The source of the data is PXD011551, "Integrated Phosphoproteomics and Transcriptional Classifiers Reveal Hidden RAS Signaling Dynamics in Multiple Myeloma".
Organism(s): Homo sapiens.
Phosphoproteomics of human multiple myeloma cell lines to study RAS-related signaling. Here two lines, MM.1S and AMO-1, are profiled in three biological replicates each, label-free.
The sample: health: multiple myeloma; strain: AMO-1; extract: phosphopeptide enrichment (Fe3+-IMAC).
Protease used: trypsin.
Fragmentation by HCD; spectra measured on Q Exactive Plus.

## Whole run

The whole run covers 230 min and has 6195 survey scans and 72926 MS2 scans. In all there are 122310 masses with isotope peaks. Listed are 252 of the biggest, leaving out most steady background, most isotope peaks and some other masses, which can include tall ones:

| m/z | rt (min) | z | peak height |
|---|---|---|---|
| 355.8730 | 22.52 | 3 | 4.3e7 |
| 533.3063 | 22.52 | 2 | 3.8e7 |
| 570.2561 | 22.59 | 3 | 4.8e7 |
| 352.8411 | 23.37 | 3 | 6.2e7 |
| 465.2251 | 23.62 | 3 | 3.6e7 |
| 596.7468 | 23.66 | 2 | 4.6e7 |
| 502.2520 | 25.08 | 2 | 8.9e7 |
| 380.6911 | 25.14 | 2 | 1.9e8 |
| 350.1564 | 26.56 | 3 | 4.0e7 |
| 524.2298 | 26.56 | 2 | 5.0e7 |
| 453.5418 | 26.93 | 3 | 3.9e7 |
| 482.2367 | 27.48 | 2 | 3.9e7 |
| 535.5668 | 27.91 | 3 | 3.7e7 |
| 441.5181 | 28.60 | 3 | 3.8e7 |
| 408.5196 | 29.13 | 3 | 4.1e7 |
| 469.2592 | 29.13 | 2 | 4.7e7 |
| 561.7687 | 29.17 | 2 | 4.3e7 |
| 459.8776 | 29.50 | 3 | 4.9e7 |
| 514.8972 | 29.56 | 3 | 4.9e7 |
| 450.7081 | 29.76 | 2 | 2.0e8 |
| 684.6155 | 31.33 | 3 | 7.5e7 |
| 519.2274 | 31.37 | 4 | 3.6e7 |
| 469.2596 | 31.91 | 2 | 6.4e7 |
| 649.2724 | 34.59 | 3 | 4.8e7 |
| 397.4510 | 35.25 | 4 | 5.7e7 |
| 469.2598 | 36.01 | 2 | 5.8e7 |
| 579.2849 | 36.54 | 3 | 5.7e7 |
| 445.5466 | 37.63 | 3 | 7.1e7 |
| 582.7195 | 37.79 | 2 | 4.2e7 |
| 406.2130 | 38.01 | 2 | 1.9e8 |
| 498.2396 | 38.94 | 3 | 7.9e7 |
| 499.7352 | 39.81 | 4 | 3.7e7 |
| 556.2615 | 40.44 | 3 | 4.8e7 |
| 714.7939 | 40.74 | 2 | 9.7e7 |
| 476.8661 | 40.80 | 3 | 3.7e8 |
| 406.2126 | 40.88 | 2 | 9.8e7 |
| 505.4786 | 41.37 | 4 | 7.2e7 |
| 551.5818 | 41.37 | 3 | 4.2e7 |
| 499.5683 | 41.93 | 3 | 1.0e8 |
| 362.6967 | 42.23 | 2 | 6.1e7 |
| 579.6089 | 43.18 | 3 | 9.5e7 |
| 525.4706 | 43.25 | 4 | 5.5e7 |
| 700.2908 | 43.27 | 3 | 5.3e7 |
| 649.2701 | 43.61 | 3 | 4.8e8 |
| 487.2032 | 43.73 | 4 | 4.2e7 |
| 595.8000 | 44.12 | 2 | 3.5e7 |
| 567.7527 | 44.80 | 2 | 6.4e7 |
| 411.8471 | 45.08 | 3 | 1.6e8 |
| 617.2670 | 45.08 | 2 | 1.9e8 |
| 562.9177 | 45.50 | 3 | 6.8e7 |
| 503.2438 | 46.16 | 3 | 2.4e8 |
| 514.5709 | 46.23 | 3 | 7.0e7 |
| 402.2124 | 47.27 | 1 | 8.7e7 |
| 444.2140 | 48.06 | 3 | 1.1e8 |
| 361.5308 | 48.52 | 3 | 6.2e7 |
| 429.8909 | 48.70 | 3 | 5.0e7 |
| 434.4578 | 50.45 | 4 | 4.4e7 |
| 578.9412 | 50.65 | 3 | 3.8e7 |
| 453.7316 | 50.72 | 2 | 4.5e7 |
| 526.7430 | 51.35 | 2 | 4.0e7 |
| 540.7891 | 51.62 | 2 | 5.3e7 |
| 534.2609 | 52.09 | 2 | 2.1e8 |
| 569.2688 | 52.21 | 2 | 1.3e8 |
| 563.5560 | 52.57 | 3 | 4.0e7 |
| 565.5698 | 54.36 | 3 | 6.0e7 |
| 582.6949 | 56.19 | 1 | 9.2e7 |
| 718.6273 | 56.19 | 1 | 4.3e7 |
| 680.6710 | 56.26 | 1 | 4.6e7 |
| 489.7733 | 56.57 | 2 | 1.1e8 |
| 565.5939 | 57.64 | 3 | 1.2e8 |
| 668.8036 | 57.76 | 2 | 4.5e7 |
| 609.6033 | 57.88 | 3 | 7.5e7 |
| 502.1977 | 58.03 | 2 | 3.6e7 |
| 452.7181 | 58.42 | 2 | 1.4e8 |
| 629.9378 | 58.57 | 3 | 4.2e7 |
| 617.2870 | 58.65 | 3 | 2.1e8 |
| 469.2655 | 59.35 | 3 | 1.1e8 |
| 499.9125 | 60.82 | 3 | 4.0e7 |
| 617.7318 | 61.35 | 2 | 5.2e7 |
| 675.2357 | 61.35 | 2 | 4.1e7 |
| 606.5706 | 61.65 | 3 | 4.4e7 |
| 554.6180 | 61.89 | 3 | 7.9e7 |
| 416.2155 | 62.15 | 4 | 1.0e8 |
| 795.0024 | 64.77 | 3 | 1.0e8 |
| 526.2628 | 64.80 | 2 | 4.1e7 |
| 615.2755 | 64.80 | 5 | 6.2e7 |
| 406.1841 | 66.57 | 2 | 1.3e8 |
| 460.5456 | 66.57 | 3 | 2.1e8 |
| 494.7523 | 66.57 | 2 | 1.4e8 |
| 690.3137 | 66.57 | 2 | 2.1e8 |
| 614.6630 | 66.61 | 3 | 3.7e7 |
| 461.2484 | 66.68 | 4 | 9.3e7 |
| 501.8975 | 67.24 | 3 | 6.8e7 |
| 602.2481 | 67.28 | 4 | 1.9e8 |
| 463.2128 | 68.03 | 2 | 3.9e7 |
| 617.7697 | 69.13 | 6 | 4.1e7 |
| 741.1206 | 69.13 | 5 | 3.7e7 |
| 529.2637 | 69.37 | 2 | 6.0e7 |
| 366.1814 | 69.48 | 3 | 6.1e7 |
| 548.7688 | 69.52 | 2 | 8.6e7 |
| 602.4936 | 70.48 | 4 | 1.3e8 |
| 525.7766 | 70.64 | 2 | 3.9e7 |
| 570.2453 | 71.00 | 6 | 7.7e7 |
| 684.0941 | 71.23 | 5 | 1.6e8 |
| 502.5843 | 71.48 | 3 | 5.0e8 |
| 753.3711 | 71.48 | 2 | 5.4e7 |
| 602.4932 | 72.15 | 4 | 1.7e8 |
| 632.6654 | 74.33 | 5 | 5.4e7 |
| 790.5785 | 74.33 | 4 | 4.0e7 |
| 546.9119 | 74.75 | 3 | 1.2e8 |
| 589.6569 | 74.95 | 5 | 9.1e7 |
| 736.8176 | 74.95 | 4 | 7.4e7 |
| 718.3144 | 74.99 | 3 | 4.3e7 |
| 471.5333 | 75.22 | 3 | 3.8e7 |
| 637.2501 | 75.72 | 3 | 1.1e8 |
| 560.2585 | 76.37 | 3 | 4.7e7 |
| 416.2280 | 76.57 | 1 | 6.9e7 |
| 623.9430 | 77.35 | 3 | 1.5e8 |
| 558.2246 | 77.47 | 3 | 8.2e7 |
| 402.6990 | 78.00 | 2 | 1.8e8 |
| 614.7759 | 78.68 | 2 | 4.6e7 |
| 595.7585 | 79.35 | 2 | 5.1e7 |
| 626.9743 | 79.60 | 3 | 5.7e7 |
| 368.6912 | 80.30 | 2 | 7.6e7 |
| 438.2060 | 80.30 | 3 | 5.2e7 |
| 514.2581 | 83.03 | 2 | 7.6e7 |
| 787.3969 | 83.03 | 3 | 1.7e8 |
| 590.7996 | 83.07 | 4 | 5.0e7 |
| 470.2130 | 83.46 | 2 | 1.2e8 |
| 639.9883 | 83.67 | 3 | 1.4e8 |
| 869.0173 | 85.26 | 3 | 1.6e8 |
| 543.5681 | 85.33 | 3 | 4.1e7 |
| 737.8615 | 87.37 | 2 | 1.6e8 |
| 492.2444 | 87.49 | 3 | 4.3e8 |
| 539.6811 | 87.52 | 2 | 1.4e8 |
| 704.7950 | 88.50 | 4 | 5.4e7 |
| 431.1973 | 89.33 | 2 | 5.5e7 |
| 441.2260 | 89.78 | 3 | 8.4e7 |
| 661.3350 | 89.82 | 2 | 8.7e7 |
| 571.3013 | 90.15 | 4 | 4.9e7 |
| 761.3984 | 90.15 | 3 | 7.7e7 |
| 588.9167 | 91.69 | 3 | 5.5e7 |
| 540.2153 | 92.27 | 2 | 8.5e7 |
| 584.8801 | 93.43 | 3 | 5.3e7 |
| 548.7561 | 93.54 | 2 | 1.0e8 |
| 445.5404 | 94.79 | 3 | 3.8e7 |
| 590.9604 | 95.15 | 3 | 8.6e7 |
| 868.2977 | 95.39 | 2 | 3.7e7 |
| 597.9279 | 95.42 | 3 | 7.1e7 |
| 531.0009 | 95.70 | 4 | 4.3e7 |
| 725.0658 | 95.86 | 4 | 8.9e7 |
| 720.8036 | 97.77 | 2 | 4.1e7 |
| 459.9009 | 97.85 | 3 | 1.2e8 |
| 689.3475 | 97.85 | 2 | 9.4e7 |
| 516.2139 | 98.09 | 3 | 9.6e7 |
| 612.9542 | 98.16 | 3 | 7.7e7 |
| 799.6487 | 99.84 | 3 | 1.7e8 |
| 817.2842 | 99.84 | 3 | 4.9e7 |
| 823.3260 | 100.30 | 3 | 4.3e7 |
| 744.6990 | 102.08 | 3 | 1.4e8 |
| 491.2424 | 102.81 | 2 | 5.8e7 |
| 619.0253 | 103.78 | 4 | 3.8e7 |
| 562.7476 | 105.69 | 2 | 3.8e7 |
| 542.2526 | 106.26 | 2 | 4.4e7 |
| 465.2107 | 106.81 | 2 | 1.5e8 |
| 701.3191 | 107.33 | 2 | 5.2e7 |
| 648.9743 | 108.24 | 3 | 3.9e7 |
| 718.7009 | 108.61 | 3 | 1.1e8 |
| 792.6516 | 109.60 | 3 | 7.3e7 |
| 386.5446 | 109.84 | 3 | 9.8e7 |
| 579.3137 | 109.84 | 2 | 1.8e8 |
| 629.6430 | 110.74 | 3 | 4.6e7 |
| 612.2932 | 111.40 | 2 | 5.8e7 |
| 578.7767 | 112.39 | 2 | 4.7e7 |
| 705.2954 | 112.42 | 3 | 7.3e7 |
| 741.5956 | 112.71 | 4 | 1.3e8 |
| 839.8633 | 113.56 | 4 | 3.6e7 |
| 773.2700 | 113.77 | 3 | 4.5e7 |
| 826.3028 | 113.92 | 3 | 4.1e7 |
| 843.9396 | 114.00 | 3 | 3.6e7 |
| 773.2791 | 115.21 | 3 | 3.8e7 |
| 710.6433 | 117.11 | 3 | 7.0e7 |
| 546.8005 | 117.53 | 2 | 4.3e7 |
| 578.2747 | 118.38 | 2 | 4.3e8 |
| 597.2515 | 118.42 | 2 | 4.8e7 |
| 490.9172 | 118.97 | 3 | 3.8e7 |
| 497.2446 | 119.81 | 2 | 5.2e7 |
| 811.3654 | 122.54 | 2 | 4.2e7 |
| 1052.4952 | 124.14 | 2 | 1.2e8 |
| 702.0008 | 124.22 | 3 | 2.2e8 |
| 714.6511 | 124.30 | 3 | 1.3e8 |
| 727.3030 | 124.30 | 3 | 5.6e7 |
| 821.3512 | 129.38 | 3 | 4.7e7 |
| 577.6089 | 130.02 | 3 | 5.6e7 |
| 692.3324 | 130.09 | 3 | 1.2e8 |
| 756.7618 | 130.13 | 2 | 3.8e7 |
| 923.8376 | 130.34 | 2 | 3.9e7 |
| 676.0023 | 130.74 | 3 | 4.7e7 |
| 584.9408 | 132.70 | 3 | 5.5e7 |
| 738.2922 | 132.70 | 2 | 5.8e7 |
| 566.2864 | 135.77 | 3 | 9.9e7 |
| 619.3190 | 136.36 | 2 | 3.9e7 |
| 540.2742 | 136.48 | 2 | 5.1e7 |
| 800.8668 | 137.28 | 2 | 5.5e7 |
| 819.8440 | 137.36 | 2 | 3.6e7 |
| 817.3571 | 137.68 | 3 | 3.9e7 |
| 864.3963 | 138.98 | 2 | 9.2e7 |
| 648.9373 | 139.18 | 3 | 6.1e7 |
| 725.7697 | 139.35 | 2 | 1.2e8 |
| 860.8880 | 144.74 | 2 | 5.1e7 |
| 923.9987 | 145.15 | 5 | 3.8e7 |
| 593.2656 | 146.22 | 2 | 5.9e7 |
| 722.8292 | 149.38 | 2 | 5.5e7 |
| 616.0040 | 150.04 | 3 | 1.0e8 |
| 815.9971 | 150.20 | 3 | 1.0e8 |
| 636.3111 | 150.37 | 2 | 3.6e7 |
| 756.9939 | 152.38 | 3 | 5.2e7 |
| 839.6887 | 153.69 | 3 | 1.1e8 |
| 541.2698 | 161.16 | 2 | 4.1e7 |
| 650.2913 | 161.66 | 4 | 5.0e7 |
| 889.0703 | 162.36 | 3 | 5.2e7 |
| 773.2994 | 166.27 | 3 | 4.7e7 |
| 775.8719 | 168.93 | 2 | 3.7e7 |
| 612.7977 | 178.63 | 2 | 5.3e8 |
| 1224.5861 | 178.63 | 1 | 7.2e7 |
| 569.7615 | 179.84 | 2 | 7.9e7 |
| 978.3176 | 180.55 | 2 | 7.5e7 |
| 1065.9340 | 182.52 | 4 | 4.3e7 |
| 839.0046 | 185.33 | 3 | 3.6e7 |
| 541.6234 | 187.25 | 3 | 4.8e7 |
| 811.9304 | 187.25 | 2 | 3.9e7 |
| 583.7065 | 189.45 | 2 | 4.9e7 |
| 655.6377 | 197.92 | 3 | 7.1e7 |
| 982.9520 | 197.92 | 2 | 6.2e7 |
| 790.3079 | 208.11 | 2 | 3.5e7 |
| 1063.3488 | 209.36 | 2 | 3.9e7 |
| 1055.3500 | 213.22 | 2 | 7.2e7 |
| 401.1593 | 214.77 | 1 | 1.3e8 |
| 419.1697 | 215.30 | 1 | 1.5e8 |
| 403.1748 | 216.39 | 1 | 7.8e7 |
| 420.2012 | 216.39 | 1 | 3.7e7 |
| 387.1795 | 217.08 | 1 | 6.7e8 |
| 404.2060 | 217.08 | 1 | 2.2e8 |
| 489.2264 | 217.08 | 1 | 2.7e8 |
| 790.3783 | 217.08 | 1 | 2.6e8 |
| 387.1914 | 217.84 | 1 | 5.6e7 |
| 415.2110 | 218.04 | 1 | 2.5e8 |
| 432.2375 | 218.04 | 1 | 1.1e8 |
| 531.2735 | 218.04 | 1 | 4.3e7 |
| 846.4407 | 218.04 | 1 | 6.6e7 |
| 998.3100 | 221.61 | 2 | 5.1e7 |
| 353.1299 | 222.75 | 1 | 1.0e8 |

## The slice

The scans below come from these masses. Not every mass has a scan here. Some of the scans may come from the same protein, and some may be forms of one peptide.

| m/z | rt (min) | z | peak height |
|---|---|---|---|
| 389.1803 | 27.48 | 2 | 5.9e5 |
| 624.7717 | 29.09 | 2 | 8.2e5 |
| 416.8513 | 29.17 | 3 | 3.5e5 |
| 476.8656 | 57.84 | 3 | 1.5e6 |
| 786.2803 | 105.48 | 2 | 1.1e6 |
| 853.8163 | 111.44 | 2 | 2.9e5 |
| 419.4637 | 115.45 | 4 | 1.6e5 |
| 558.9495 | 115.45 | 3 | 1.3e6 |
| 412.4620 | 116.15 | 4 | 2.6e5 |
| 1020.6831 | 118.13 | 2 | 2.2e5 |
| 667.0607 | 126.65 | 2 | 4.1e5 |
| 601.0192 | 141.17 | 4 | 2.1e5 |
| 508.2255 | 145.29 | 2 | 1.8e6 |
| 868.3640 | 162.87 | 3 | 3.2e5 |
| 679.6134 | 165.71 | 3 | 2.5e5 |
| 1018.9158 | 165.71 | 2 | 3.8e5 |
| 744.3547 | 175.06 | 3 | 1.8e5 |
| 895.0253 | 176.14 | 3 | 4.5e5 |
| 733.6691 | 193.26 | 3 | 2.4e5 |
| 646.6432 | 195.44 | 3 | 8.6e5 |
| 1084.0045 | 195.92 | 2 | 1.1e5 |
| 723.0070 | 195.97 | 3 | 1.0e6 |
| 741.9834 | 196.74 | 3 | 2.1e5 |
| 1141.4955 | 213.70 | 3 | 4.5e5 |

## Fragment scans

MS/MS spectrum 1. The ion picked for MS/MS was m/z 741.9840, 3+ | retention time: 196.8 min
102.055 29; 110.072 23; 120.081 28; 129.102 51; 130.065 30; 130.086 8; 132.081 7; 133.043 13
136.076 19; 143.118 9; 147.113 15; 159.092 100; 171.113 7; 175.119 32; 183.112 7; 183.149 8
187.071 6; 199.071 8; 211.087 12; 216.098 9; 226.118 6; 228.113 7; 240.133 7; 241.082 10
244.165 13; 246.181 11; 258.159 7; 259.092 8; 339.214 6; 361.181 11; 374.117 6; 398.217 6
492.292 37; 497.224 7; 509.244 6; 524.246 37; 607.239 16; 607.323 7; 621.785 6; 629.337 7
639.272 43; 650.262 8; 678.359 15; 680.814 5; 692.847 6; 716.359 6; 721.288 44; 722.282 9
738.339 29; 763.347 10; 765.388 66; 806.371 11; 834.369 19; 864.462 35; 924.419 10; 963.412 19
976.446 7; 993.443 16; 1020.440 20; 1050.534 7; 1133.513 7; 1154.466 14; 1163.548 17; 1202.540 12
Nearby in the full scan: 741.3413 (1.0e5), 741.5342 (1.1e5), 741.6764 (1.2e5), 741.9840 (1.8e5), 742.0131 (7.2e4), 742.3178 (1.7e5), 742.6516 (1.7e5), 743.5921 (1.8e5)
Peak annotations: 175.119 is y1; 361.181 is y3; 524.246 is y4; 639.272 is y5; 738.339 is y6; 924.419 is y7; 607.239 is b5; 721.288 is b6; 834.369 is b7; 963.412 is b8; 1020.440 is b9; 1133.513 is b10; 993.443 is y8-H3PO4; 497.224 is y8-H3PO4++; 1163.548 is y10-H3PO4; 1202.540 is b11-H3PO4; 806.371 is a7; 143.118 is internal GL-CO; 171.113 is internal GL; 187.071 is internal EG; 102.055 is imm. E; 136.076 is imm. Y; 159.092 is imm. W
Sequence: RGDYDNLEGLS[+79.9663]WVDYGER - high
Source protein: Solute carrier family 12 member 4 (SLC12A4, Q9UP95)

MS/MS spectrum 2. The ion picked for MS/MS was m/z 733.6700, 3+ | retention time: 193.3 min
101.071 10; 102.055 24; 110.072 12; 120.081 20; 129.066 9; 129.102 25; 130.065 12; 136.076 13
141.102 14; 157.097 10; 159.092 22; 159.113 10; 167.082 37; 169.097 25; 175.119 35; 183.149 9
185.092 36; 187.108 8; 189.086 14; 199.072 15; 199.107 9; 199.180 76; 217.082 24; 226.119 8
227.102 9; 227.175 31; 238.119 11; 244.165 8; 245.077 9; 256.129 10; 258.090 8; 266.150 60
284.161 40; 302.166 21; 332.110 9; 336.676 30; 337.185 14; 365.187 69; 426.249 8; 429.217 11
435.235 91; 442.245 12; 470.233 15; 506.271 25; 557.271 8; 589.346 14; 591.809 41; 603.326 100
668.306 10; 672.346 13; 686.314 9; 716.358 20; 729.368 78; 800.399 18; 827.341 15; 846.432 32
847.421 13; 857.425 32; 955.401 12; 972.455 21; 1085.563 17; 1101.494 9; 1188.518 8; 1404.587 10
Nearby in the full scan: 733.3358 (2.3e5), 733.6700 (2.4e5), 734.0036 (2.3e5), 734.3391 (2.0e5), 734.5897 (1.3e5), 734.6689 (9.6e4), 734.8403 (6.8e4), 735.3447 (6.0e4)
Peak annotations: 175.119 is y1; 589.346 is y5; 846.432 is y7; 1085.563 is y10; 591.809 is y11++; 185.092 is a2; 101.071 is imm. Q; 120.081 is imm. F
Sequence: [-17.0265]-QTSPTPAS[+79.9663]PSPPAAPC[+57.0215]PFVAR - very low / [-17.0265]-QTSPTPASPS[+79.9663]PPAAPC[+57.0215]PFVAR - very low / [-17.0265]-QTSPT[+79.9663]PASPSPPAAPC[+57.0215]PFVAR - very low / [-17.0265]-QTS[+79.9663]PTPASPSPPAAPC[+57.0215]PFVAR - very low
Source protein: Transmembrane protein 131 (TMEM131, Q92545)

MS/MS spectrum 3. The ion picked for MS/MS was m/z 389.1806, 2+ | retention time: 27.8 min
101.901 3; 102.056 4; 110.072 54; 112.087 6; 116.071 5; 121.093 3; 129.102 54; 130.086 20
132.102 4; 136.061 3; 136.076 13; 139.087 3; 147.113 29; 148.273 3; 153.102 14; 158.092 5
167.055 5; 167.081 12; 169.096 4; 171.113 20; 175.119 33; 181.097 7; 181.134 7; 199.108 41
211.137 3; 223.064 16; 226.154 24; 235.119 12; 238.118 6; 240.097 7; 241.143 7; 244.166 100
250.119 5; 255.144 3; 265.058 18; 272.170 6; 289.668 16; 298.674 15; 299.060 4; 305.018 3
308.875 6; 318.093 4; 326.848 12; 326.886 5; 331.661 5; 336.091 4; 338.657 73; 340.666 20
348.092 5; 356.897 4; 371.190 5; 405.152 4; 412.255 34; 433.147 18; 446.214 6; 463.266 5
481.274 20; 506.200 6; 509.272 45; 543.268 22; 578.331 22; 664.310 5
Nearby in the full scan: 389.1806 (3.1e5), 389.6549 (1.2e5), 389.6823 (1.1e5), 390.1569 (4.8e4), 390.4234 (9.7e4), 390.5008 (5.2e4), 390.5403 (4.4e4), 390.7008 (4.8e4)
Peak annotations: 147.113 is y1; 244.166 is y2; 412.255 is y4; 338.657 is y6++; 199.108 is b2; 129.102 is y1-H2O; 130.086 is y1-NH3; 226.154 is y2-H2O; 481.274 is y5-H3PO4; 241.143 is y5-H3PO4++; 578.331 is y6-H3PO4; 289.668 is y6-H3PO4++; 181.097 is b2-H2O; 348.092 is b3-H2O; 171.113 is a2; 169.096 is internal PA; 265.058 is internal PS[+79.9663]; 433.147 is internal PS[+79.9663]PA
Sequence: TPS[+79.9663]PAPK - high
Source protein: Putative methyltransferase NSUN5C (NSUN5P2, Q63ZY6) (or a close relative)

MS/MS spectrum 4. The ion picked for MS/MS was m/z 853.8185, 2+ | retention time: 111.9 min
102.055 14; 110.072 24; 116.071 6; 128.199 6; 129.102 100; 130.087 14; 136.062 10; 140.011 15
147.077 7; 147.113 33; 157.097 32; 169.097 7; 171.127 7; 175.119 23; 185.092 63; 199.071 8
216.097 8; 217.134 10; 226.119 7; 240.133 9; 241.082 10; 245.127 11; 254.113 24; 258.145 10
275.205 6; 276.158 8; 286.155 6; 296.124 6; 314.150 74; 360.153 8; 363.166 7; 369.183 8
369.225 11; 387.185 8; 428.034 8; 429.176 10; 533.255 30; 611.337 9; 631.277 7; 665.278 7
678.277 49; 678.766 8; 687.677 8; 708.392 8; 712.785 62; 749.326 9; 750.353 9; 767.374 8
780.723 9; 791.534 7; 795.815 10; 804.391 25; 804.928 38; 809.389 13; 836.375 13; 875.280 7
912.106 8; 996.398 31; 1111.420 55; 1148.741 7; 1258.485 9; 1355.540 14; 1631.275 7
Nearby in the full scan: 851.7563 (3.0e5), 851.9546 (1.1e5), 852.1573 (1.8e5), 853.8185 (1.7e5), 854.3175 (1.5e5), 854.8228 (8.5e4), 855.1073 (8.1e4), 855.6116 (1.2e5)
Peak annotations: 147.113 is y1; 276.158 is y2; 533.255 is y4; 749.326 is y6; 836.375 is y7; 996.398 is y8; 1111.420 is y9; 1258.485 is y10; 1355.540 is y11; 678.277 is y11++; 185.092 is b2; 129.102 is y1-H2O; 130.087 is y1-NH3; 258.145 is y2-H2O; 387.185 is y3-H2O; 712.785 is y12-H3PO4++; 254.113 is b3-H3PO4; 157.097 is a2; 217.134 is internal PF-CO; 245.127 is internal PF; 360.153 is internal PFD; 102.055 is imm. E
Sequence: SPS[+79.9663]PFDC[+57.0215]STDQEEK - high
Source protein: Chromodomain-helicase-DNA-binding protein 6 (CHD6, Q8TD26)

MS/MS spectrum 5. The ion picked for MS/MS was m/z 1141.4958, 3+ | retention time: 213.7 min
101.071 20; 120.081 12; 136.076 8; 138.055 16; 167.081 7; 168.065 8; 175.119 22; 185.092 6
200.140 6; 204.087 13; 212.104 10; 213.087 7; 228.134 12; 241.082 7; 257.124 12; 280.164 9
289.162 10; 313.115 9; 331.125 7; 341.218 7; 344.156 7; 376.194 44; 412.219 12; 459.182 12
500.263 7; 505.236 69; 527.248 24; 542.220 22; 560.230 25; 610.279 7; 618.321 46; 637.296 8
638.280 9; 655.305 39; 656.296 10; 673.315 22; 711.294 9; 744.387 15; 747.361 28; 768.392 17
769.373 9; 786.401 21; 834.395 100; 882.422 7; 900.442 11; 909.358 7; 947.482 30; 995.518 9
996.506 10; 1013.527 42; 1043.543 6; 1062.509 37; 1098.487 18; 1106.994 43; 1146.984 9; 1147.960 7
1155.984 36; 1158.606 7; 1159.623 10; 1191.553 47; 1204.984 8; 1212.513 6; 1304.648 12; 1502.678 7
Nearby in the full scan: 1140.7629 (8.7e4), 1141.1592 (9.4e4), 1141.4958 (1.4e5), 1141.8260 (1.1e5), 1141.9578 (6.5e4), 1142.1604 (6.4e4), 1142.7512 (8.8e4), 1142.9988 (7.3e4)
Peak annotations: 175.119 is y1; 289.162 is y2; 376.194 is y3; 505.236 is y4; 618.321 is y5; 747.361 is y6; 834.395 is y7; 947.482 is y8; 1062.509 is y9; 1191.553 is y10; 1204.984 is y20++; 331.125 is b3; 459.182 is b4; 560.230 is b5; 673.315 is b6; 786.401 is b7; 900.442 is b8; 1013.527 is b9; 1155.984 is y20-H3PO4++; 313.115 is b3-H2O; 542.220 is b5-H2O; 655.305 is b6-H2O; 768.392 is b7-H2O; 769.373 is b7-NH3; 995.518 is b9-H2O; 996.506 is b9-NH3; 167.081 is internal PS-H2O; 185.092 is internal PS; 200.140 is internal IN-CO; 228.134 is internal IN; 257.124 is internal QQ; 341.218 is internal LIN; 344.156 is internal SQQ; 412.219 is internal NIPS; 527.248 is internal PSLND; 101.071 is imm. Q
Sequence: DSQQTLINIPSLNDS[+79.9663]DS[+79.9663]EIEDISEIESNR as its M+1 isotope - low / DSQQTLINIPS[+79.9663]LNDSDS[+79.9663]EIEDISEIESNR as its M+1 isotope - very low / DSQQTLINIPS[+79.9663]LNDS[+79.9663]DSEIEDISEIESNR as its M+1 isotope - very low
Source protein: Tight junction protein 2 (TJP2, Q9UDY2)

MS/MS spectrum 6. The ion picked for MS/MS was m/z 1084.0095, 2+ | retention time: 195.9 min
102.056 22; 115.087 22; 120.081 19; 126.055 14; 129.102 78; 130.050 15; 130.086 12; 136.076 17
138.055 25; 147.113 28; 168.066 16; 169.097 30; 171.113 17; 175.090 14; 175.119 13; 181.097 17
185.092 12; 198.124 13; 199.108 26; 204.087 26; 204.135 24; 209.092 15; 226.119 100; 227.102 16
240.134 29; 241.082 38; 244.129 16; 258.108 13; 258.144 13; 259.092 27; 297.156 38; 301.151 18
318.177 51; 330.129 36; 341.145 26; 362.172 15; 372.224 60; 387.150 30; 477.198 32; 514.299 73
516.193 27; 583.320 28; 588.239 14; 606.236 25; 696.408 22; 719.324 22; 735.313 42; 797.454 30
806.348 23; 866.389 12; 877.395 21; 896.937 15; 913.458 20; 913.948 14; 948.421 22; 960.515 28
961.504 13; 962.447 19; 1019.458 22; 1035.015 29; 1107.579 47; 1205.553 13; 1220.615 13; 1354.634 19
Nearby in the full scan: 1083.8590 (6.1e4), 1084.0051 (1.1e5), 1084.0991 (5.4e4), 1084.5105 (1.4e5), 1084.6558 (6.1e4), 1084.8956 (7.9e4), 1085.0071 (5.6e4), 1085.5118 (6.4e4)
Peak annotations: 147.113 is y1; 204.135 is y2; 318.177 is y3; 514.299 is y5; 1205.553 is y10; 244.129 is b2; 962.447 is b8; 129.102 is y1-H2O; 130.086 is y1-NH3; 301.151 is y3-NH3; 583.320 is y6-H3PO4; 696.408 is y7-H3PO4; 797.454 is y8-H3PO4; 960.515 is y9-H3PO4; 1107.579 is y10-H3PO4; 913.458 is y16-H3PO4++; 226.119 is b2-H2O; 227.102 is b2-NH3; 1035.015 is parent-H3PO4++; 362.172 is internal PTY; 477.198 is internal PTYD; 719.324 is internal PTYDEI; 102.056 is imm. E; 120.081 is imm. F; 136.076 is imm. Y
Sequence: DKPTYDEIFYTLS[+79.9663]PVNGK - high
Source protein: EH domain-containing protein 1 (EHD1, Q9H4M9)

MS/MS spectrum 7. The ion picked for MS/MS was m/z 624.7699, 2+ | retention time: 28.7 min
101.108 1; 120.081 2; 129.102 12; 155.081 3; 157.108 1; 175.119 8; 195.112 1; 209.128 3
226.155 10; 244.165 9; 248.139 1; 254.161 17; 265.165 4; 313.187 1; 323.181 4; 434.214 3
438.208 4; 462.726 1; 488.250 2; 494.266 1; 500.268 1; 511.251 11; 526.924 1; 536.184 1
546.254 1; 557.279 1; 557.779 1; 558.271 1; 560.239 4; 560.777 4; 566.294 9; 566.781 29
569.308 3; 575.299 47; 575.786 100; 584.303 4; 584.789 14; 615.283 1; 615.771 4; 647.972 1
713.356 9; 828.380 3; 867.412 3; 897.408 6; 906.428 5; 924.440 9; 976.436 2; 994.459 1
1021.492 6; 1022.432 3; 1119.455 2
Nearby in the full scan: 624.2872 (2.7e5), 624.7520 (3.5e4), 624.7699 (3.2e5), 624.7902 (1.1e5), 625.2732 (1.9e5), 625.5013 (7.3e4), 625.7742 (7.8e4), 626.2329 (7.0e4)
Peak annotations: 175.119 is y1; 569.308 is y5; 713.356 is y7; 828.380 is y8; 254.161 is b2; 536.184 is b4; 157.108 is y1-H2O; 897.408 is y9-H3PO4; 994.459 is y10-H3PO4; 323.181 is b3-H3PO4; 438.208 is b4-H3PO4; 976.436 is b10-H3PO4; 575.786 is parent-H3PO4++; 615.771 is parent-H2O++; 155.081 is internal GP; 195.112 is internal PP
Sequence: RPS[+79.9663]DSGPPAER - high
Source protein: Rhotekin (RTKN, Q9BST9)

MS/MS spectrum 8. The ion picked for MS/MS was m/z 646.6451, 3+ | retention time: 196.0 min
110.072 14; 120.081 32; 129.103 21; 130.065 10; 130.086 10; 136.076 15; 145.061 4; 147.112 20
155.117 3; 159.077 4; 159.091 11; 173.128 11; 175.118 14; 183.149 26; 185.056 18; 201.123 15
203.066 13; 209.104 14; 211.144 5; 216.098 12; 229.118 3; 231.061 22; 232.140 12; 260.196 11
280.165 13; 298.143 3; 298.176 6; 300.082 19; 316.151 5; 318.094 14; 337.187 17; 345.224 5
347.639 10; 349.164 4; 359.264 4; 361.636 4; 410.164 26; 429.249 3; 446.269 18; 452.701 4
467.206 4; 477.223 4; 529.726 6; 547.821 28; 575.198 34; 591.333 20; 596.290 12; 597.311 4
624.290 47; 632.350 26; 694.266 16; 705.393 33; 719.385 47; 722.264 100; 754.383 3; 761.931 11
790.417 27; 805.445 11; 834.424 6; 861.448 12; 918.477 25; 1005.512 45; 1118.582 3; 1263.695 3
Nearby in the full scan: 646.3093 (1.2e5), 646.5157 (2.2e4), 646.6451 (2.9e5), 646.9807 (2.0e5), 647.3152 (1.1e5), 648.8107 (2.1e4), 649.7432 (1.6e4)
Peak annotations: 147.112 is y1; 260.196 is y2; 359.264 is y3; 754.383 is y6; 231.061 is b2; 318.094 is b3; 129.103 is y1-H2O; 130.086 is y1-NH3; 547.821 is y10-H3PO4++; 591.333 is y11-H3PO4++; 705.393 is y13-H3PO4++; 761.931 is y14-H3PO4++; 805.445 is y15-H3PO4++; 300.082 is b3-H2O; 203.066 is a2; 280.165 is internal LSP-H2O; 298.176 is internal LSP; 316.151 is internal DSL
Sequence: DDSLDLSPQGRLS[+79.9663]DVLK - low / DDSLDLS[+79.9663]PQGRLSDVLK - very low
Source protein: E3 ubiquitin-protein ligase TRIP12 (TRIP12, Q14669)
Likely also present: HAS[+79.9663]AAGFPLSGAASWTLGR (3+), giving 175.118 is y1; 209.104 is b2; 232.140 is y2; 345.224 is y3; 446.269 is y4; 575.198 is b6; 632.350 is y5; 719.385 is y6; 722.264 is b7; 790.417 is y7; 918.477 is y9; 1005.512 is y10

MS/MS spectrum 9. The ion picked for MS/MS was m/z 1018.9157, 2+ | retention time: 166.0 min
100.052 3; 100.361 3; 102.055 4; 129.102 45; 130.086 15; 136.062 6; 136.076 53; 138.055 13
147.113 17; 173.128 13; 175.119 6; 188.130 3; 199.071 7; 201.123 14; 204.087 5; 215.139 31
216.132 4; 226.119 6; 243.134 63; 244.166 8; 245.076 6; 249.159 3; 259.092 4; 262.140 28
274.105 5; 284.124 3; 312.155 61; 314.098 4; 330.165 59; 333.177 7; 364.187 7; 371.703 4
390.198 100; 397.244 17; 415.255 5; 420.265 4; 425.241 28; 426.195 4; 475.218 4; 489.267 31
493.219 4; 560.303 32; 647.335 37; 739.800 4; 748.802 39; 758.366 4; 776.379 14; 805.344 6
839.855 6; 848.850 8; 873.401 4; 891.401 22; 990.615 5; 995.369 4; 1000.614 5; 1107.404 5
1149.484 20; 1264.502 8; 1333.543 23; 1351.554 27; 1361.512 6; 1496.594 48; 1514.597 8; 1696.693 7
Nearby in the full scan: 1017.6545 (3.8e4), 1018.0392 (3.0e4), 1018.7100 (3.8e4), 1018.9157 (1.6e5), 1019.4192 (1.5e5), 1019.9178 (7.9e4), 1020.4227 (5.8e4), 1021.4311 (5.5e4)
Peak annotations: 147.113 is y1; 262.140 is y2; 333.177 is y3; 390.198 is y4; 489.267 is y5; 560.303 is y6; 647.335 is y7; 776.379 is y8; 891.401 is y9; 1149.484 is y11; 243.134 is b2; 330.165 is b3; 129.102 is y1-H2O; 130.086 is y1-NH3; 758.366 is y8-H2O; 873.401 is y9-H2O; 1333.543 is y13-H3PO4; 1496.594 is y14-H3PO4; 748.802 is y14-H3PO4++; 805.344 is y15-H3PO4++; 312.155 is b3-H2O; 425.241 is b4-H2O; 215.139 is a2; 173.128 is internal SL-CO; 201.123 is internal SL; 245.076 is internal DE; 259.092 is internal EE; 364.187 is internal SLY; 102.055 is imm. E; 136.076 is imm. Y
Sequence: LESLYS[+79.9663]DEEDESAVGADK - high
Source protein: Solute carrier family 12 member 4 (SLC12A4, Q9UP95)

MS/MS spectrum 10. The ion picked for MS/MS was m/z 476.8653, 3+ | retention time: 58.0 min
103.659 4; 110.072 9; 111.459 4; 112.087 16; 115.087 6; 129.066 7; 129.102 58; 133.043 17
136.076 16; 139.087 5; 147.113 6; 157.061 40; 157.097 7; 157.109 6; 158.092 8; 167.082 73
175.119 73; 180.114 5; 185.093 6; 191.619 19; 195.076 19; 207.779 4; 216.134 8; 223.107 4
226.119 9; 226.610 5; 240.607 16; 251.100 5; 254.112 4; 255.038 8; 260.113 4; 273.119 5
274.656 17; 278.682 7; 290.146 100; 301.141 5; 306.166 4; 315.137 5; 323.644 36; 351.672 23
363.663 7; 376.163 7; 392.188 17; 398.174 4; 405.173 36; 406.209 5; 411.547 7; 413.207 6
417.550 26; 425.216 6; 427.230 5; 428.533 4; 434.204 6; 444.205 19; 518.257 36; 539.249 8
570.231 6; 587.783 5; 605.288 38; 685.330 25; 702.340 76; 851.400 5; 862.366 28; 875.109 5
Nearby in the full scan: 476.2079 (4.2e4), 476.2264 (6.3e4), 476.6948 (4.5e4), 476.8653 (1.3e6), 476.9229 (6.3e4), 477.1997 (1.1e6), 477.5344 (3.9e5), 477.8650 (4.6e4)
Peak annotations: 175.119 is y1; 290.146 is y2; 405.173 is y3; 518.257 is y4; 605.288 is y5; 702.340 is y6; 351.672 is y6++; 862.366 is y7; 539.249 is y9++; 587.783 is y10++; 392.188 is y10+++; 255.038 is b2; 570.231 is b10++; 157.109 is y1-H2O; 158.092 is y1-NH3; 273.119 is y2-NH3; 157.061 is b2-H3PO4; 254.112 is b3-H3PO4; 315.137 is b6-H3PO4++; 363.663 is b7-H3PO4++; 444.205 is parent-H3PO4+++; 157.097 is internal PS-CO; 167.082 is internal PS-H2O; 185.093 is internal PS; 216.134 is internal SK; 376.163 is internal SKC[+57.0215]; 112.087 is imm. R-NH3; 133.043 is imm. C(cam)
Sequence: SS[+79.9663]PSKC[+57.0215]PSLDDR - medium / S[+79.9663]SPSKC[+57.0215]PSLDDR - very low
Source protein: Breast cancer type 1 susceptibility protein (BRCA1, P38398)

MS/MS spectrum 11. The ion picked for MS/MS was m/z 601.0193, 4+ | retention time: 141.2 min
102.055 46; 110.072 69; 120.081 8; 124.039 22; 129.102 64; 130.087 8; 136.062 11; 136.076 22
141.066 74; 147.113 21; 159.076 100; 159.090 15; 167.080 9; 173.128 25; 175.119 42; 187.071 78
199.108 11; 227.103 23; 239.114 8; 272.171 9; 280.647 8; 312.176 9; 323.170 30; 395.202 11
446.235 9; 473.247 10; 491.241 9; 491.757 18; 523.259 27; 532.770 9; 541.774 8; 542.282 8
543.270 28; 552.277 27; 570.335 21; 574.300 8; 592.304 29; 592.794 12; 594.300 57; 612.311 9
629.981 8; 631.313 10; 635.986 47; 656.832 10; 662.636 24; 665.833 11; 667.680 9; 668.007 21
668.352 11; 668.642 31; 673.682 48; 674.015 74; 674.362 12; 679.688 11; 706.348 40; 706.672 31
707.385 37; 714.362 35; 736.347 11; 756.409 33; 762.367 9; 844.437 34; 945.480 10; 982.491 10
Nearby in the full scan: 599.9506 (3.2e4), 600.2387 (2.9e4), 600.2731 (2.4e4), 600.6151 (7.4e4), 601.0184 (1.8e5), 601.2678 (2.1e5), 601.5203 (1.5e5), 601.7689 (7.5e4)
Peak annotations: 175.119 is y1; 395.202 is y3; 523.259 is y4; 594.300 is y5; 707.385 is y6; 844.437 is y7; 945.480 is y8; 473.247 is y8++; 541.774 is y9++; 592.304 is y10++; 665.833 is y11++; 714.362 is y12++; 187.071 is b2; 532.770 is y9-H2O++; 656.832 is y11-H2O++; 612.311 is b6-H3PO4; 159.076 is a2; 102.055 is imm. E; 110.072 is imm. H; 120.081 is imm. F; 136.076 is imm. Y
Sequence: GELSRS[+79.9663]PS[+79.9663]PFTHTHLAQGYR - medium / GELS[+79.9663]RSPS[+79.9663]PFTHTHLAQGYR - very low
Source protein: Breast cancer type 1 susceptibility protein (BRCA1, P38398)

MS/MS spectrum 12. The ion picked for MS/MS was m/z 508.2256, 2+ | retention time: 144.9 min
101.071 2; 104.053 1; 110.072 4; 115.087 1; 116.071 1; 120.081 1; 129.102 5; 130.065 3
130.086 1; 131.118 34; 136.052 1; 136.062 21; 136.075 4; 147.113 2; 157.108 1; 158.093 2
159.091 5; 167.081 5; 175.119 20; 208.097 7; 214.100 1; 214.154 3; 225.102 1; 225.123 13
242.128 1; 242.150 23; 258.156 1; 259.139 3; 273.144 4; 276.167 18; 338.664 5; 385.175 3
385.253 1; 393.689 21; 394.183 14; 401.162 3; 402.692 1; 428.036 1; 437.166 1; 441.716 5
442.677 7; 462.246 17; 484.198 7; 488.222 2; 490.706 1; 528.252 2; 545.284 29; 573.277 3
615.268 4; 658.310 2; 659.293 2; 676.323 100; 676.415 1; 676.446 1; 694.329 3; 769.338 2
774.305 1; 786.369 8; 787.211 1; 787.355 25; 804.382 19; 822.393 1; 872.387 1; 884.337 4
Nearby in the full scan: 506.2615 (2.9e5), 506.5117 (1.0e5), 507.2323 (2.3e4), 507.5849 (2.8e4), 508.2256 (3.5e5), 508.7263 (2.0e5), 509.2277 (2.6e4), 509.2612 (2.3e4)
Peak annotations: 175.119 is y1; 276.167 is y2; 462.246 is y3; 774.305 is y5; 242.150 is b2; 157.108 is y1-H2O; 158.093 is y1-NH3; 258.156 is y2-H2O; 259.139 is y2-NH3; 545.284 is y4-H3PO4; 273.144 is y4-H3PO4++; 676.323 is y5-H3PO4; 338.664 is y5-H3PO4++; 804.382 is y6-H3PO4; 402.692 is y6-H3PO4++; 442.677 is y6-H2O++; 225.123 is b2-NH3; 214.154 is a2; 101.071 is imm. Q; 104.053 is imm. M; 159.091 is imm. W
Sequence: IQMT[+79.9663]WTR - high
Source protein: Solute carrier family 12 member 4 (SLC12A4, Q9UP95)

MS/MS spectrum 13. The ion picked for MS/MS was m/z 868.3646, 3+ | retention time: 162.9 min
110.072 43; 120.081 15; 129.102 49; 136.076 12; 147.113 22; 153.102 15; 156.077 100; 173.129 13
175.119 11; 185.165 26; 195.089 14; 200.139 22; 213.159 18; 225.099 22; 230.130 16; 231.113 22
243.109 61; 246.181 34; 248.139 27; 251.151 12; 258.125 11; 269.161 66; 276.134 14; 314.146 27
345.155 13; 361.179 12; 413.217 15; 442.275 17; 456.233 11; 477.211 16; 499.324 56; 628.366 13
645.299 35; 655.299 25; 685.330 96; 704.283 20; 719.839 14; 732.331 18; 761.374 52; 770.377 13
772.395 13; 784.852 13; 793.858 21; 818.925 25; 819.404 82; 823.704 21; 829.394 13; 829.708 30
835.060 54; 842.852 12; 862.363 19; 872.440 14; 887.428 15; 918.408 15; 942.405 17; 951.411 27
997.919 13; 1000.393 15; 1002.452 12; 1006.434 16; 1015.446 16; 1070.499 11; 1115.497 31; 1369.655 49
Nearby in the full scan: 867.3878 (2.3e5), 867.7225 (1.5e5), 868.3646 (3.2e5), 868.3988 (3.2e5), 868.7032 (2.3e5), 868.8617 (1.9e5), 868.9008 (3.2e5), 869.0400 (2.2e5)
Peak annotations: 175.119 is y1; 442.275 is y4; 772.395 is y7; 887.428 is y8; 1002.452 is y9; 842.852 is y14++; 1000.393 is y17++; 276.134 is b2; 793.858 is y14-H3PO4++; 951.411 is y17-H3PO4++; 1015.446 is y18-H3PO4++; 1115.497 is y20-H3PO4++; 258.125 is b2-H2O; 345.155 is b3-H2O; 248.139 is a2; 862.363 is parent-H2O+++; 120.081 is imm. F
Sequence: QFSIQAEDERES[+79.9663]TDDESNPLGR - low / QFSIQAEDEREST[+79.9663]DDESNPLGR - low
Source protein: E3 ubiquitin-protein ligase TRIP12 (TRIP12, Q14669)

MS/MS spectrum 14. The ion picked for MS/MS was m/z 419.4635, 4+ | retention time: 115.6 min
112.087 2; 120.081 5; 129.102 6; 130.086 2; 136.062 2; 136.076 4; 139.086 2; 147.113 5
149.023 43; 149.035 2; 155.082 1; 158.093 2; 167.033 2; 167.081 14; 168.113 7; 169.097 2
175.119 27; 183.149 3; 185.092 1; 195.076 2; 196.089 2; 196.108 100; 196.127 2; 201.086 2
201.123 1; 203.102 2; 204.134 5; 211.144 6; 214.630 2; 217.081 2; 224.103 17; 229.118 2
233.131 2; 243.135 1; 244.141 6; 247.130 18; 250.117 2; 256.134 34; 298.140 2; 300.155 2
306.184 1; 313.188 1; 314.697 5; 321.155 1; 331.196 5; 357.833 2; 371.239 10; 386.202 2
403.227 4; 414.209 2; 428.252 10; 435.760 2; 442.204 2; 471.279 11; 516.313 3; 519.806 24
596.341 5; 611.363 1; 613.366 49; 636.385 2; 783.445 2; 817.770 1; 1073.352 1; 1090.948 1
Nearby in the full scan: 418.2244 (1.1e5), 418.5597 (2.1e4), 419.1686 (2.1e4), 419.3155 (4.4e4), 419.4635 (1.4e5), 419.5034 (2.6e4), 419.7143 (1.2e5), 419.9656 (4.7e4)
Peak annotations: 175.119 is y1; 314.697 is y5++; 371.239 is y6++; 435.760 is y7++; 471.279 is y8++; 519.806 is y9++; 244.141 is b2; 158.093 is y1-NH3; 611.363 is y5-NH3; 306.184 is y5-NH3++; 442.204 is b4-H3PO4; 112.087 is imm. R-NH3
Sequence: RSES[+79.9663]PPAELPSLRR - high
Source protein: E3 ubiquitin-protein ligase TRIP12 (TRIP12, Q14669)

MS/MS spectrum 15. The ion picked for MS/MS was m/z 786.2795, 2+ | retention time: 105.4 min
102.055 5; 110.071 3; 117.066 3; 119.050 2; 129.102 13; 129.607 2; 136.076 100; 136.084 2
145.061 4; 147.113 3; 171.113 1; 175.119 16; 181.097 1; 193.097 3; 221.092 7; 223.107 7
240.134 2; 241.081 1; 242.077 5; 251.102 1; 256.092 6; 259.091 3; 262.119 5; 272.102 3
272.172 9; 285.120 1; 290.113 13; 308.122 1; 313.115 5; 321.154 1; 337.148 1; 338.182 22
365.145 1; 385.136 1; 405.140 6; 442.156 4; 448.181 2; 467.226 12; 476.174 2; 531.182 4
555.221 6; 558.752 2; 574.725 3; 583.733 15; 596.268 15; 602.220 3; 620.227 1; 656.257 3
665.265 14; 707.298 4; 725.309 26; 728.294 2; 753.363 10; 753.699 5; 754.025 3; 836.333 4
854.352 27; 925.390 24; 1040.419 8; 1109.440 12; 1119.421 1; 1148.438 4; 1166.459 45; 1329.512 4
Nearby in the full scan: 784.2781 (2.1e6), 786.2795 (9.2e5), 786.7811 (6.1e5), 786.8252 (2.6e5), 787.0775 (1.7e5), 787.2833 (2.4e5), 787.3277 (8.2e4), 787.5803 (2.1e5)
Peak annotations: 175.119 is y1; 338.182 is y2; 467.226 is y3; 596.268 is y4; 725.309 is y5; 854.352 is y6; 925.390 is y7; 1040.419 is y8; 145.061 is b2; 308.122 is b3; 365.145 is b4; 321.154 is y2-NH3; 707.298 is y5-H2O; 1109.440 is y9-H3PO4; 555.221 is y9-H3PO4++; 1166.459 is y10-H3PO4; 583.733 is y10-H3PO4++; 1329.512 is y11-H3PO4; 665.265 is y11-H3PO4++; 290.113 is b3-H2O; 620.227 is b7-H3PO4; 117.066 is a2; 337.148 is a4; 193.097 is internal YG-CO; 221.092 is internal YG; 223.107 is internal SY-CO; 241.081 is internal EE-H2O; 251.102 is internal SY; 259.091 is internal EE; 102.055 is imm. E; 136.076 is imm. Y
Sequence: GSYGS[+79.9663]DAEEEEYR - high
Source protein: Tight junction protein 2 (TJP2, Q9UDY2)

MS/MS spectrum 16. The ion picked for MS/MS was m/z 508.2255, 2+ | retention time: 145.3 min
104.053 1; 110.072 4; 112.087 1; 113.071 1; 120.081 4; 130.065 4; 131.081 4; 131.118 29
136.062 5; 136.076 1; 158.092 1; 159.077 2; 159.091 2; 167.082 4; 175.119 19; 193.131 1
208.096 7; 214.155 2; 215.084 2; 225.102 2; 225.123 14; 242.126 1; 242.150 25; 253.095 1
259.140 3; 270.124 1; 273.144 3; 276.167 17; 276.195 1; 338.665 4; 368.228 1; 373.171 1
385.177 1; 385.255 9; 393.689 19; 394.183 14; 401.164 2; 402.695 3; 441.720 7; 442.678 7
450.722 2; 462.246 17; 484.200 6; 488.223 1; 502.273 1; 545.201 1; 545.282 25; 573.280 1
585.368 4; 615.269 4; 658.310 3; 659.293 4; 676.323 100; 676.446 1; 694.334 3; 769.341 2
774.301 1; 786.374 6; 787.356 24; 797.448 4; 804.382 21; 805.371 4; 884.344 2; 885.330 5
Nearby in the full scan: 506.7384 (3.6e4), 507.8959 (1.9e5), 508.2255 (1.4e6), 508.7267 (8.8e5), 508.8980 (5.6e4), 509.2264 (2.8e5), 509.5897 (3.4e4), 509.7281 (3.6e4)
Same precursor as scan 12 and at about the same time. Recurring here: scan 12's b2, y1, y2, y3 and y5.
Peak annotations: 175.119 is y1; 276.167 is y2; 462.246 is y3; 774.301 is y5; 242.150 is b2; 158.092 is y1-NH3; 259.140 is y2-NH3; 545.282 is y4-H3PO4; 273.144 is y4-H3PO4++; 676.323 is y5-H3PO4; 338.665 is y5-H3PO4++; 804.382 is y6-H3PO4; 884.344 is y6-H2O; 885.330 is y6-NH3; 402.695 is y6-H3PO4++; 442.678 is y6-H2O++; 225.123 is b2-NH3; 214.155 is a2; 104.053 is imm. M; 112.087 is imm. R-NH3; 159.091 is imm. W
Sequence: IQMT[+79.9663]WTR - high
Source protein: Solute carrier family 12 member 4 (SLC12A4, Q9UP95)

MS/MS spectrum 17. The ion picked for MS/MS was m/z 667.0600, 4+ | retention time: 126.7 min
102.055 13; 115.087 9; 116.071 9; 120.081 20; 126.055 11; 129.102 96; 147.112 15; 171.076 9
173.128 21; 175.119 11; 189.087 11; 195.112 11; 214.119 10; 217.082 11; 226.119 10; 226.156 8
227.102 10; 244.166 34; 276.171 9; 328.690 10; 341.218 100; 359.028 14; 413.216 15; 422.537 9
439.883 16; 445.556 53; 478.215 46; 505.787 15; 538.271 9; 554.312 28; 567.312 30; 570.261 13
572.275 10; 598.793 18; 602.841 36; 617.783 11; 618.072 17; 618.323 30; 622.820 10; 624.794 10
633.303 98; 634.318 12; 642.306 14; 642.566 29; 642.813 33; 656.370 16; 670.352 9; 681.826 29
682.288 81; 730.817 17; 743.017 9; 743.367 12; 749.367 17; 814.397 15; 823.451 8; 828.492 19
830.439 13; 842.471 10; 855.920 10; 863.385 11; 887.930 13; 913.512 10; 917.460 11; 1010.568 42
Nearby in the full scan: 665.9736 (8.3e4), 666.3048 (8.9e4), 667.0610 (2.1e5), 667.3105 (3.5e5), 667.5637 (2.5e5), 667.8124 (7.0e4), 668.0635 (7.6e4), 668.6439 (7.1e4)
Peak annotations: 147.112 is y1; 244.166 is y2; 341.218 is y3; 567.312 is y5; 842.471 is y7; 913.512 is y8; 1010.568 is y9; 505.787 is y9++; 554.312 is y10++; 602.841 is y11++; 743.367 is y13++; 129.102 is y1-H2O; 226.156 is y2-H2O; 570.261 is b6-H3PO4; 598.793 is b11-H3PO4++; 682.288 is b12-H3PO4++; 730.817 is b13-H3PO4++; 863.385 is b16-H3PO4++; 642.566 is parent-H3PO4++++; 413.216 is internal PPAF; 670.352 is internal PAFKPE; 102.055 is imm. E; 120.081 is imm. F; 642.813 is parent-H3PO4++++ 13C
Sequence: RAASS[+79.9663]DQLRDNS[+79.9663]PPPAFKPEPPK - low / RAAS[+79.9663]SDQLRDNS[+79.9663]PPPAFKPEPPK - low
Source protein: Tight junction protein 2 (TJP2, Q9UDY2)

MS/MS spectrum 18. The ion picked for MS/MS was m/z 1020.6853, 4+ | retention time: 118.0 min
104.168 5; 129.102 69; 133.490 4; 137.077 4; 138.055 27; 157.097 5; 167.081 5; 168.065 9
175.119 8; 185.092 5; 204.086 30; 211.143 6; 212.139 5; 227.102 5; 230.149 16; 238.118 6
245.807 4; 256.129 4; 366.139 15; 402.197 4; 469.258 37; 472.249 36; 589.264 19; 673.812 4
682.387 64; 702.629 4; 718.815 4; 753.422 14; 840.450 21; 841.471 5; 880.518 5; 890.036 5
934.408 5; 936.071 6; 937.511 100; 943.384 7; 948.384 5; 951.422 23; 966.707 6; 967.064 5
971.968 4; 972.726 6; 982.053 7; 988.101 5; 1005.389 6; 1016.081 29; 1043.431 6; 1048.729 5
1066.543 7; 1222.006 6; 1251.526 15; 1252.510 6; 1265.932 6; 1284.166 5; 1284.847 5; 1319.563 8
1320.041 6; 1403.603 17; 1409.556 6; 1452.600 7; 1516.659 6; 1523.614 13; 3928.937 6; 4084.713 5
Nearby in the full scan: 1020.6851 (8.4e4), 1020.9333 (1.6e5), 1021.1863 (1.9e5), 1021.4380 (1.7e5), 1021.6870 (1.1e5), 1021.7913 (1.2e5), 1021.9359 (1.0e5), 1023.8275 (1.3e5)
Peak annotations: 175.119 is y1; 472.249 is y4; 682.387 is y6; 753.422 is y7; 840.450 is y8; 937.511 is y9; 469.258 is y9++; 1066.543 is y10; 230.149 is b2; 402.197 is b4; 951.422 is b9; 589.264 is b11++; 1005.389 is b27+++; 212.139 is b2-H2O; 934.408 is b9-NH3; 157.097 is internal PS-CO; 167.081 is internal PS-H2O; 185.092 is internal PS; 211.143 is internal PL; 227.102 is internal PE; 238.118 is internal APS-H2O; 256.129 is internal APS
Sequence: TKGDNPNSHPEPAPSC[+57.0215]EREPS[+79.9663]GDENC[+57.0215]AEPSAPLPAER - low / TKGDNPNSHPEPAPS[+79.9663]C[+57.0215]EREPSGDENC[+57.0215]AEPSAPLPAER - low
Source protein: Chromodomain-helicase-DNA-binding protein 6 (CHD6, Q8TD26)

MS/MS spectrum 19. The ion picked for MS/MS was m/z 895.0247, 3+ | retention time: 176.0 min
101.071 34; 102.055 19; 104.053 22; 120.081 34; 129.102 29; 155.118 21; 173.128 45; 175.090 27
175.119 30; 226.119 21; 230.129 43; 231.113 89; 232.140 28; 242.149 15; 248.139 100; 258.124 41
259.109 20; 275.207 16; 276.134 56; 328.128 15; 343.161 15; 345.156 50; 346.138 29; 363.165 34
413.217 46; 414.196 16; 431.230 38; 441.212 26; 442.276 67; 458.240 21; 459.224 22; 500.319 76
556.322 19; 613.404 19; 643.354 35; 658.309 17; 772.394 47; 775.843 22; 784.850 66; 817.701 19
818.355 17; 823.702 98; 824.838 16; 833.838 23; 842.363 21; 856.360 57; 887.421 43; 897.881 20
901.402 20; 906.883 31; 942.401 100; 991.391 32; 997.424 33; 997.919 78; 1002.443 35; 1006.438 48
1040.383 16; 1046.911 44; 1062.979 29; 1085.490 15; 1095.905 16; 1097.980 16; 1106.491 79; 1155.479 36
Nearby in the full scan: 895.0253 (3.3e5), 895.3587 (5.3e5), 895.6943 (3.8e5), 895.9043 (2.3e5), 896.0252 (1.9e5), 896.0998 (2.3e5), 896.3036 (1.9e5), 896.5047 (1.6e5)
Peak annotations: 175.119 is y1; 232.140 is y2; 442.276 is y4; 556.322 is y5; 643.354 is y6; 772.394 is y7; 887.421 is y8; 1002.443 is y9; 1040.383 is y17++; 276.134 is b2; 363.165 is b3; 1085.490 is y10-H3PO4; 833.838 is y14-H3PO4++; 991.391 is y17-H3PO4++; 1095.905 is y18-NH3++; 1155.479 is y20-H3PO4++; 258.124 is b2-H2O; 259.109 is b2-NH3; 345.156 is b3-H2O; 346.138 is b3-NH3; 458.240 is b4-H2O; 459.224 is b4-NH3; 901.402 is b8-H2O; 101.071 is a1; 248.139 is a2; 102.055 is imm. E; 120.081 is imm. F
Sequence: QFSIQAEDERES[+79.9663]T[+79.9663]DDESNPLGR - high
Source protein: E3 ubiquitin-protein ligase TRIP12 (TRIP12, Q14669)

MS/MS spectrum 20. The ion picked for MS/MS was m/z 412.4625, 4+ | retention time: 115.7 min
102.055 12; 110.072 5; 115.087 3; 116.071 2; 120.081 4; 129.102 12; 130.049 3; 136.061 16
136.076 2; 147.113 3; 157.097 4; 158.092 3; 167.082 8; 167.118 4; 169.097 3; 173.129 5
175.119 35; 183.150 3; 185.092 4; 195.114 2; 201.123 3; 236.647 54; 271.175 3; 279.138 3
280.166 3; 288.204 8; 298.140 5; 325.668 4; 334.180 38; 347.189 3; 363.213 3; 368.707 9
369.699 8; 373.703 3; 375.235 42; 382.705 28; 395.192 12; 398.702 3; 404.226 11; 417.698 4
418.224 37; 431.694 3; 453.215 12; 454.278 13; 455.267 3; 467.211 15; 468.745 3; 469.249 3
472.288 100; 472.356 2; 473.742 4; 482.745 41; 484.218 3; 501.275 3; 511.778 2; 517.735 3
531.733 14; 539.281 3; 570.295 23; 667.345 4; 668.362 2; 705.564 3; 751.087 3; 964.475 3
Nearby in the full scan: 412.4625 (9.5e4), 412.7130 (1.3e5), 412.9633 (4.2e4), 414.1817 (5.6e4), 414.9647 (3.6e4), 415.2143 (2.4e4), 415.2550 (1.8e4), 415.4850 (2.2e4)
Peak annotations: 175.119 is y1; 288.204 is y2; 375.235 is y3; 472.288 is y4; 236.647 is y4++; 501.275 is b4; 431.694 is b7++; 467.211 is b8++; 531.733 is b9++; 158.092 is y1-NH3; 271.175 is y2-NH3; 454.278 is y4-H2O; 570.295 is b5-H3PO4; 334.180 is b6-H3PO4++; 382.705 is b7-H3PO4++; 418.224 is b8-H3PO4++; 482.745 is b9-H3PO4++; 157.097 is internal PS-CO; 167.082 is internal PS-H2O; 167.118 is internal PP-CO; 169.097 is internal PA; 173.129 is internal SL-CO; 185.092 is internal PS; 195.114 is internal PP; 201.123 is internal SL; 298.140 is internal PAE; 395.192 is internal PPAE; 102.055 is imm. E
Sequence: KRSES[+79.9663]PPAELPSLR - high
Source protein: E3 ubiquitin-protein ligase TRIP12 (TRIP12, Q14669)

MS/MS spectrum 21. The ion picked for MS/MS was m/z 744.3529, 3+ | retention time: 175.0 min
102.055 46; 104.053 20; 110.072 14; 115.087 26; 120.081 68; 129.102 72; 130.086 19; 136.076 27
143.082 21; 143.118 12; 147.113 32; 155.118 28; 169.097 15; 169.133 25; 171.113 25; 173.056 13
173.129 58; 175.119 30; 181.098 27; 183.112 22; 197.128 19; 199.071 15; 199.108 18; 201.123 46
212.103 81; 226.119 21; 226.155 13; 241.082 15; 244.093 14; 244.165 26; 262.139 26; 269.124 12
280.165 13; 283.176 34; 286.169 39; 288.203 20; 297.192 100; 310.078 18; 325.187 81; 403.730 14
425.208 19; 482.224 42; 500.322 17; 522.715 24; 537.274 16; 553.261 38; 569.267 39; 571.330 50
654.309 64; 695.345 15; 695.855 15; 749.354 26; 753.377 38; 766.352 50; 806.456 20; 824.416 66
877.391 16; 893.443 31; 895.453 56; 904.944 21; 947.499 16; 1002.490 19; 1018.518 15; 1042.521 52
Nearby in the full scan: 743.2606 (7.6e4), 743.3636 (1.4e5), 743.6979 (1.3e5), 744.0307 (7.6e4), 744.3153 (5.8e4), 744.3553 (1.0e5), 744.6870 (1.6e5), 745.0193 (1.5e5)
Peak annotations: 147.113 is y1; 262.139 is y2; 482.224 is y4; 553.261 is y5; 654.309 is y6; 753.377 is y7; 824.416 is y8; 895.453 is y9; 1042.521 is y10; 904.944 is y18++; 143.082 is b2; 310.078 is b3; 129.102 is y1-H2O; 130.086 is y1-NH3; 212.103 is b3-H3PO4; 325.187 is b4-H3PO4; 893.443 is b10-H3PO4; 115.087 is a2; 143.118 is internal AV-CO; 171.113 is internal AV; 173.056 is internal N[+0.9840]G; 173.129 is internal VT-CO; 181.098 is internal PT-H2O; 183.112 is internal VT-H2O; 199.108 is internal PT; 201.123 is internal VT; 269.124 is internal GNP; 283.176 is internal PGK; 569.267 is internal PGKN[+0.9840]GN; 120.081 is imm. F; 136.076 is imm. Y
Sequence: AAS[+79.9663]LPGKN[+0.9840]GNPTFAAVTAGYDK - medium / AAS[+79.9663]LPGKNGN[+0.9840]PTFAAVTAGYDK - very low
Source protein: Transmembrane protein 131 (TMEM131, Q92545)

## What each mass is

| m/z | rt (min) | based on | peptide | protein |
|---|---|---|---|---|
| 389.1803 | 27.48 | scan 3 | TPS[+79.9663]PAPK | NSUN5P2 (or a close relative) |
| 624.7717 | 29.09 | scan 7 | RPS[+79.9663]DSGPPAER | RTKN |
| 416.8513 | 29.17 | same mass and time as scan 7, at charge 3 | RPS[+79.9663]DSGPPAER | RTKN |
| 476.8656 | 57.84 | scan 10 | SS[+79.9663]PSKC[+57.0215]PSLDDR (site uncertain) | BRCA1 |
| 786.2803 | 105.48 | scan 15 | GSYGS[+79.9663]DAEEEEYR | TJP2 |
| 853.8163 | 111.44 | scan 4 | SPS[+79.9663]PFDC[+57.0215]STDQEEK | CHD6 |
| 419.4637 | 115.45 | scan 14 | RSES[+79.9663]PPAELPSLRR | TRIP12 |
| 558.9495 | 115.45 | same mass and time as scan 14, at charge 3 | RSES[+79.9663]PPAELPSLRR | TRIP12 |
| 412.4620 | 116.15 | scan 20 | KRSES[+79.9663]PPAELPSLR | TRIP12 |
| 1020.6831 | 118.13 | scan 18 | TKGDNPNSHPEPAPSC[+57.0215]EREPS[+79.9663]GDENC[+57.0215]AEPSAPLPAER (site uncertain) | CHD6 |
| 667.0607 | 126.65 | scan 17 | RAASS[+79.9663]DQLRDNS[+79.9663]PPPAFKPEPPK (site uncertain) | TJP2 |
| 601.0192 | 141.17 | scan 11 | GELSRS[+79.9663]PS[+79.9663]PFTHTHLAQGYR (site uncertain) | BRCA1 |
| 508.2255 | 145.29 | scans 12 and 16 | IQMT[+79.9663]WTR | SLC12A4 |
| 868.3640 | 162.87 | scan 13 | QFSIQAEDERES[+79.9663]TDDESNPLGR (site uncertain) | TRIP12 |
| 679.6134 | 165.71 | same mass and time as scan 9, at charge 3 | LESLYS[+79.9663]DEEDESAVGADK | SLC12A4 |
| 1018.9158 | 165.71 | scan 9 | LESLYS[+79.9663]DEEDESAVGADK | SLC12A4 |
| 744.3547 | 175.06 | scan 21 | AAS[+79.9663]LPGKN[+0.9840]GNPTFAAVTAGYDK (uncertain) | TMEM131 |
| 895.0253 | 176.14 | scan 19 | QFSIQAEDERES[+79.9663]T[+79.9663]DDESNPLGR | TRIP12 |
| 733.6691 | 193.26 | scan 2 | [-17.0265]-QTSPTPAS[+79.9663]PSPPAAPC[+57.0215]PFVAR (site uncertain) | TMEM131 |
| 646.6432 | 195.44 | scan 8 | DDSLDLSPQGRLS[+79.9663]DVLK (site uncertain) | TRIP12 |
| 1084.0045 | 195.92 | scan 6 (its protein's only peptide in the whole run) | DKPTYDEIFYTLS[+79.9663]PVNGK | EHD1 (rests on one peptide) |
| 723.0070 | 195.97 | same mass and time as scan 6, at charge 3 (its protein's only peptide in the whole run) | DKPTYDEIFYTLS[+79.9663]PVNGK | EHD1 (rests on one peptide) |
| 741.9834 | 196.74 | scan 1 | RGDYDNLEGLS[+79.9663]WVDYGER | SLC12A4 |
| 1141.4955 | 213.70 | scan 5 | DSQQTLINIPSLNDS[+79.9663]DS[+79.9663]EIEDISEIESNR as its M+1 isotope (site uncertain) | TJP2 |

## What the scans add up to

- Scans 1, 9, 12 and 16: 3 peptides of Solute carrier family 12 member 4 (SLC12A4, Q9UP95). These scans cover residues 14-31 and 962-986 of its 1085 residues.
- Scans 2 and 21: 2 peptides of Transmembrane protein 131 (TMEM131, Q92545). These scans cover residues 1597-1617 and 1647-1668 of its 1883 residues.
- Scans 4 and 18: 2 peptides of Chromodomain-helicase-DNA-binding protein 6 (CHD6, Q8TD26). These scans cover residues 34-47 and 2660-2696 of its 2715 residues.
- Scans 5, 15 and 17: 3 peptides of Tight junction protein 2 (TJP2, Q9UDY2). These scans cover residues 384-412, 975-997 and 1155-1167 of its 1190 residues.
- Scans 8, 13, 14, 19 and 20: 4 peptides of E3 ubiquitin-protein ligase TRIP12 (TRIP12, Q14669). These scans cover residues 308-322, 985-1001 and 1365-1386 of its 1992 residues.
- Scans 10 and 11: 2 peptides of Breast cancer type 1 susceptibility protein (BRCA1, P38398). These scans cover residues 1184-1203 and 1496-1507 of its 1863 residues.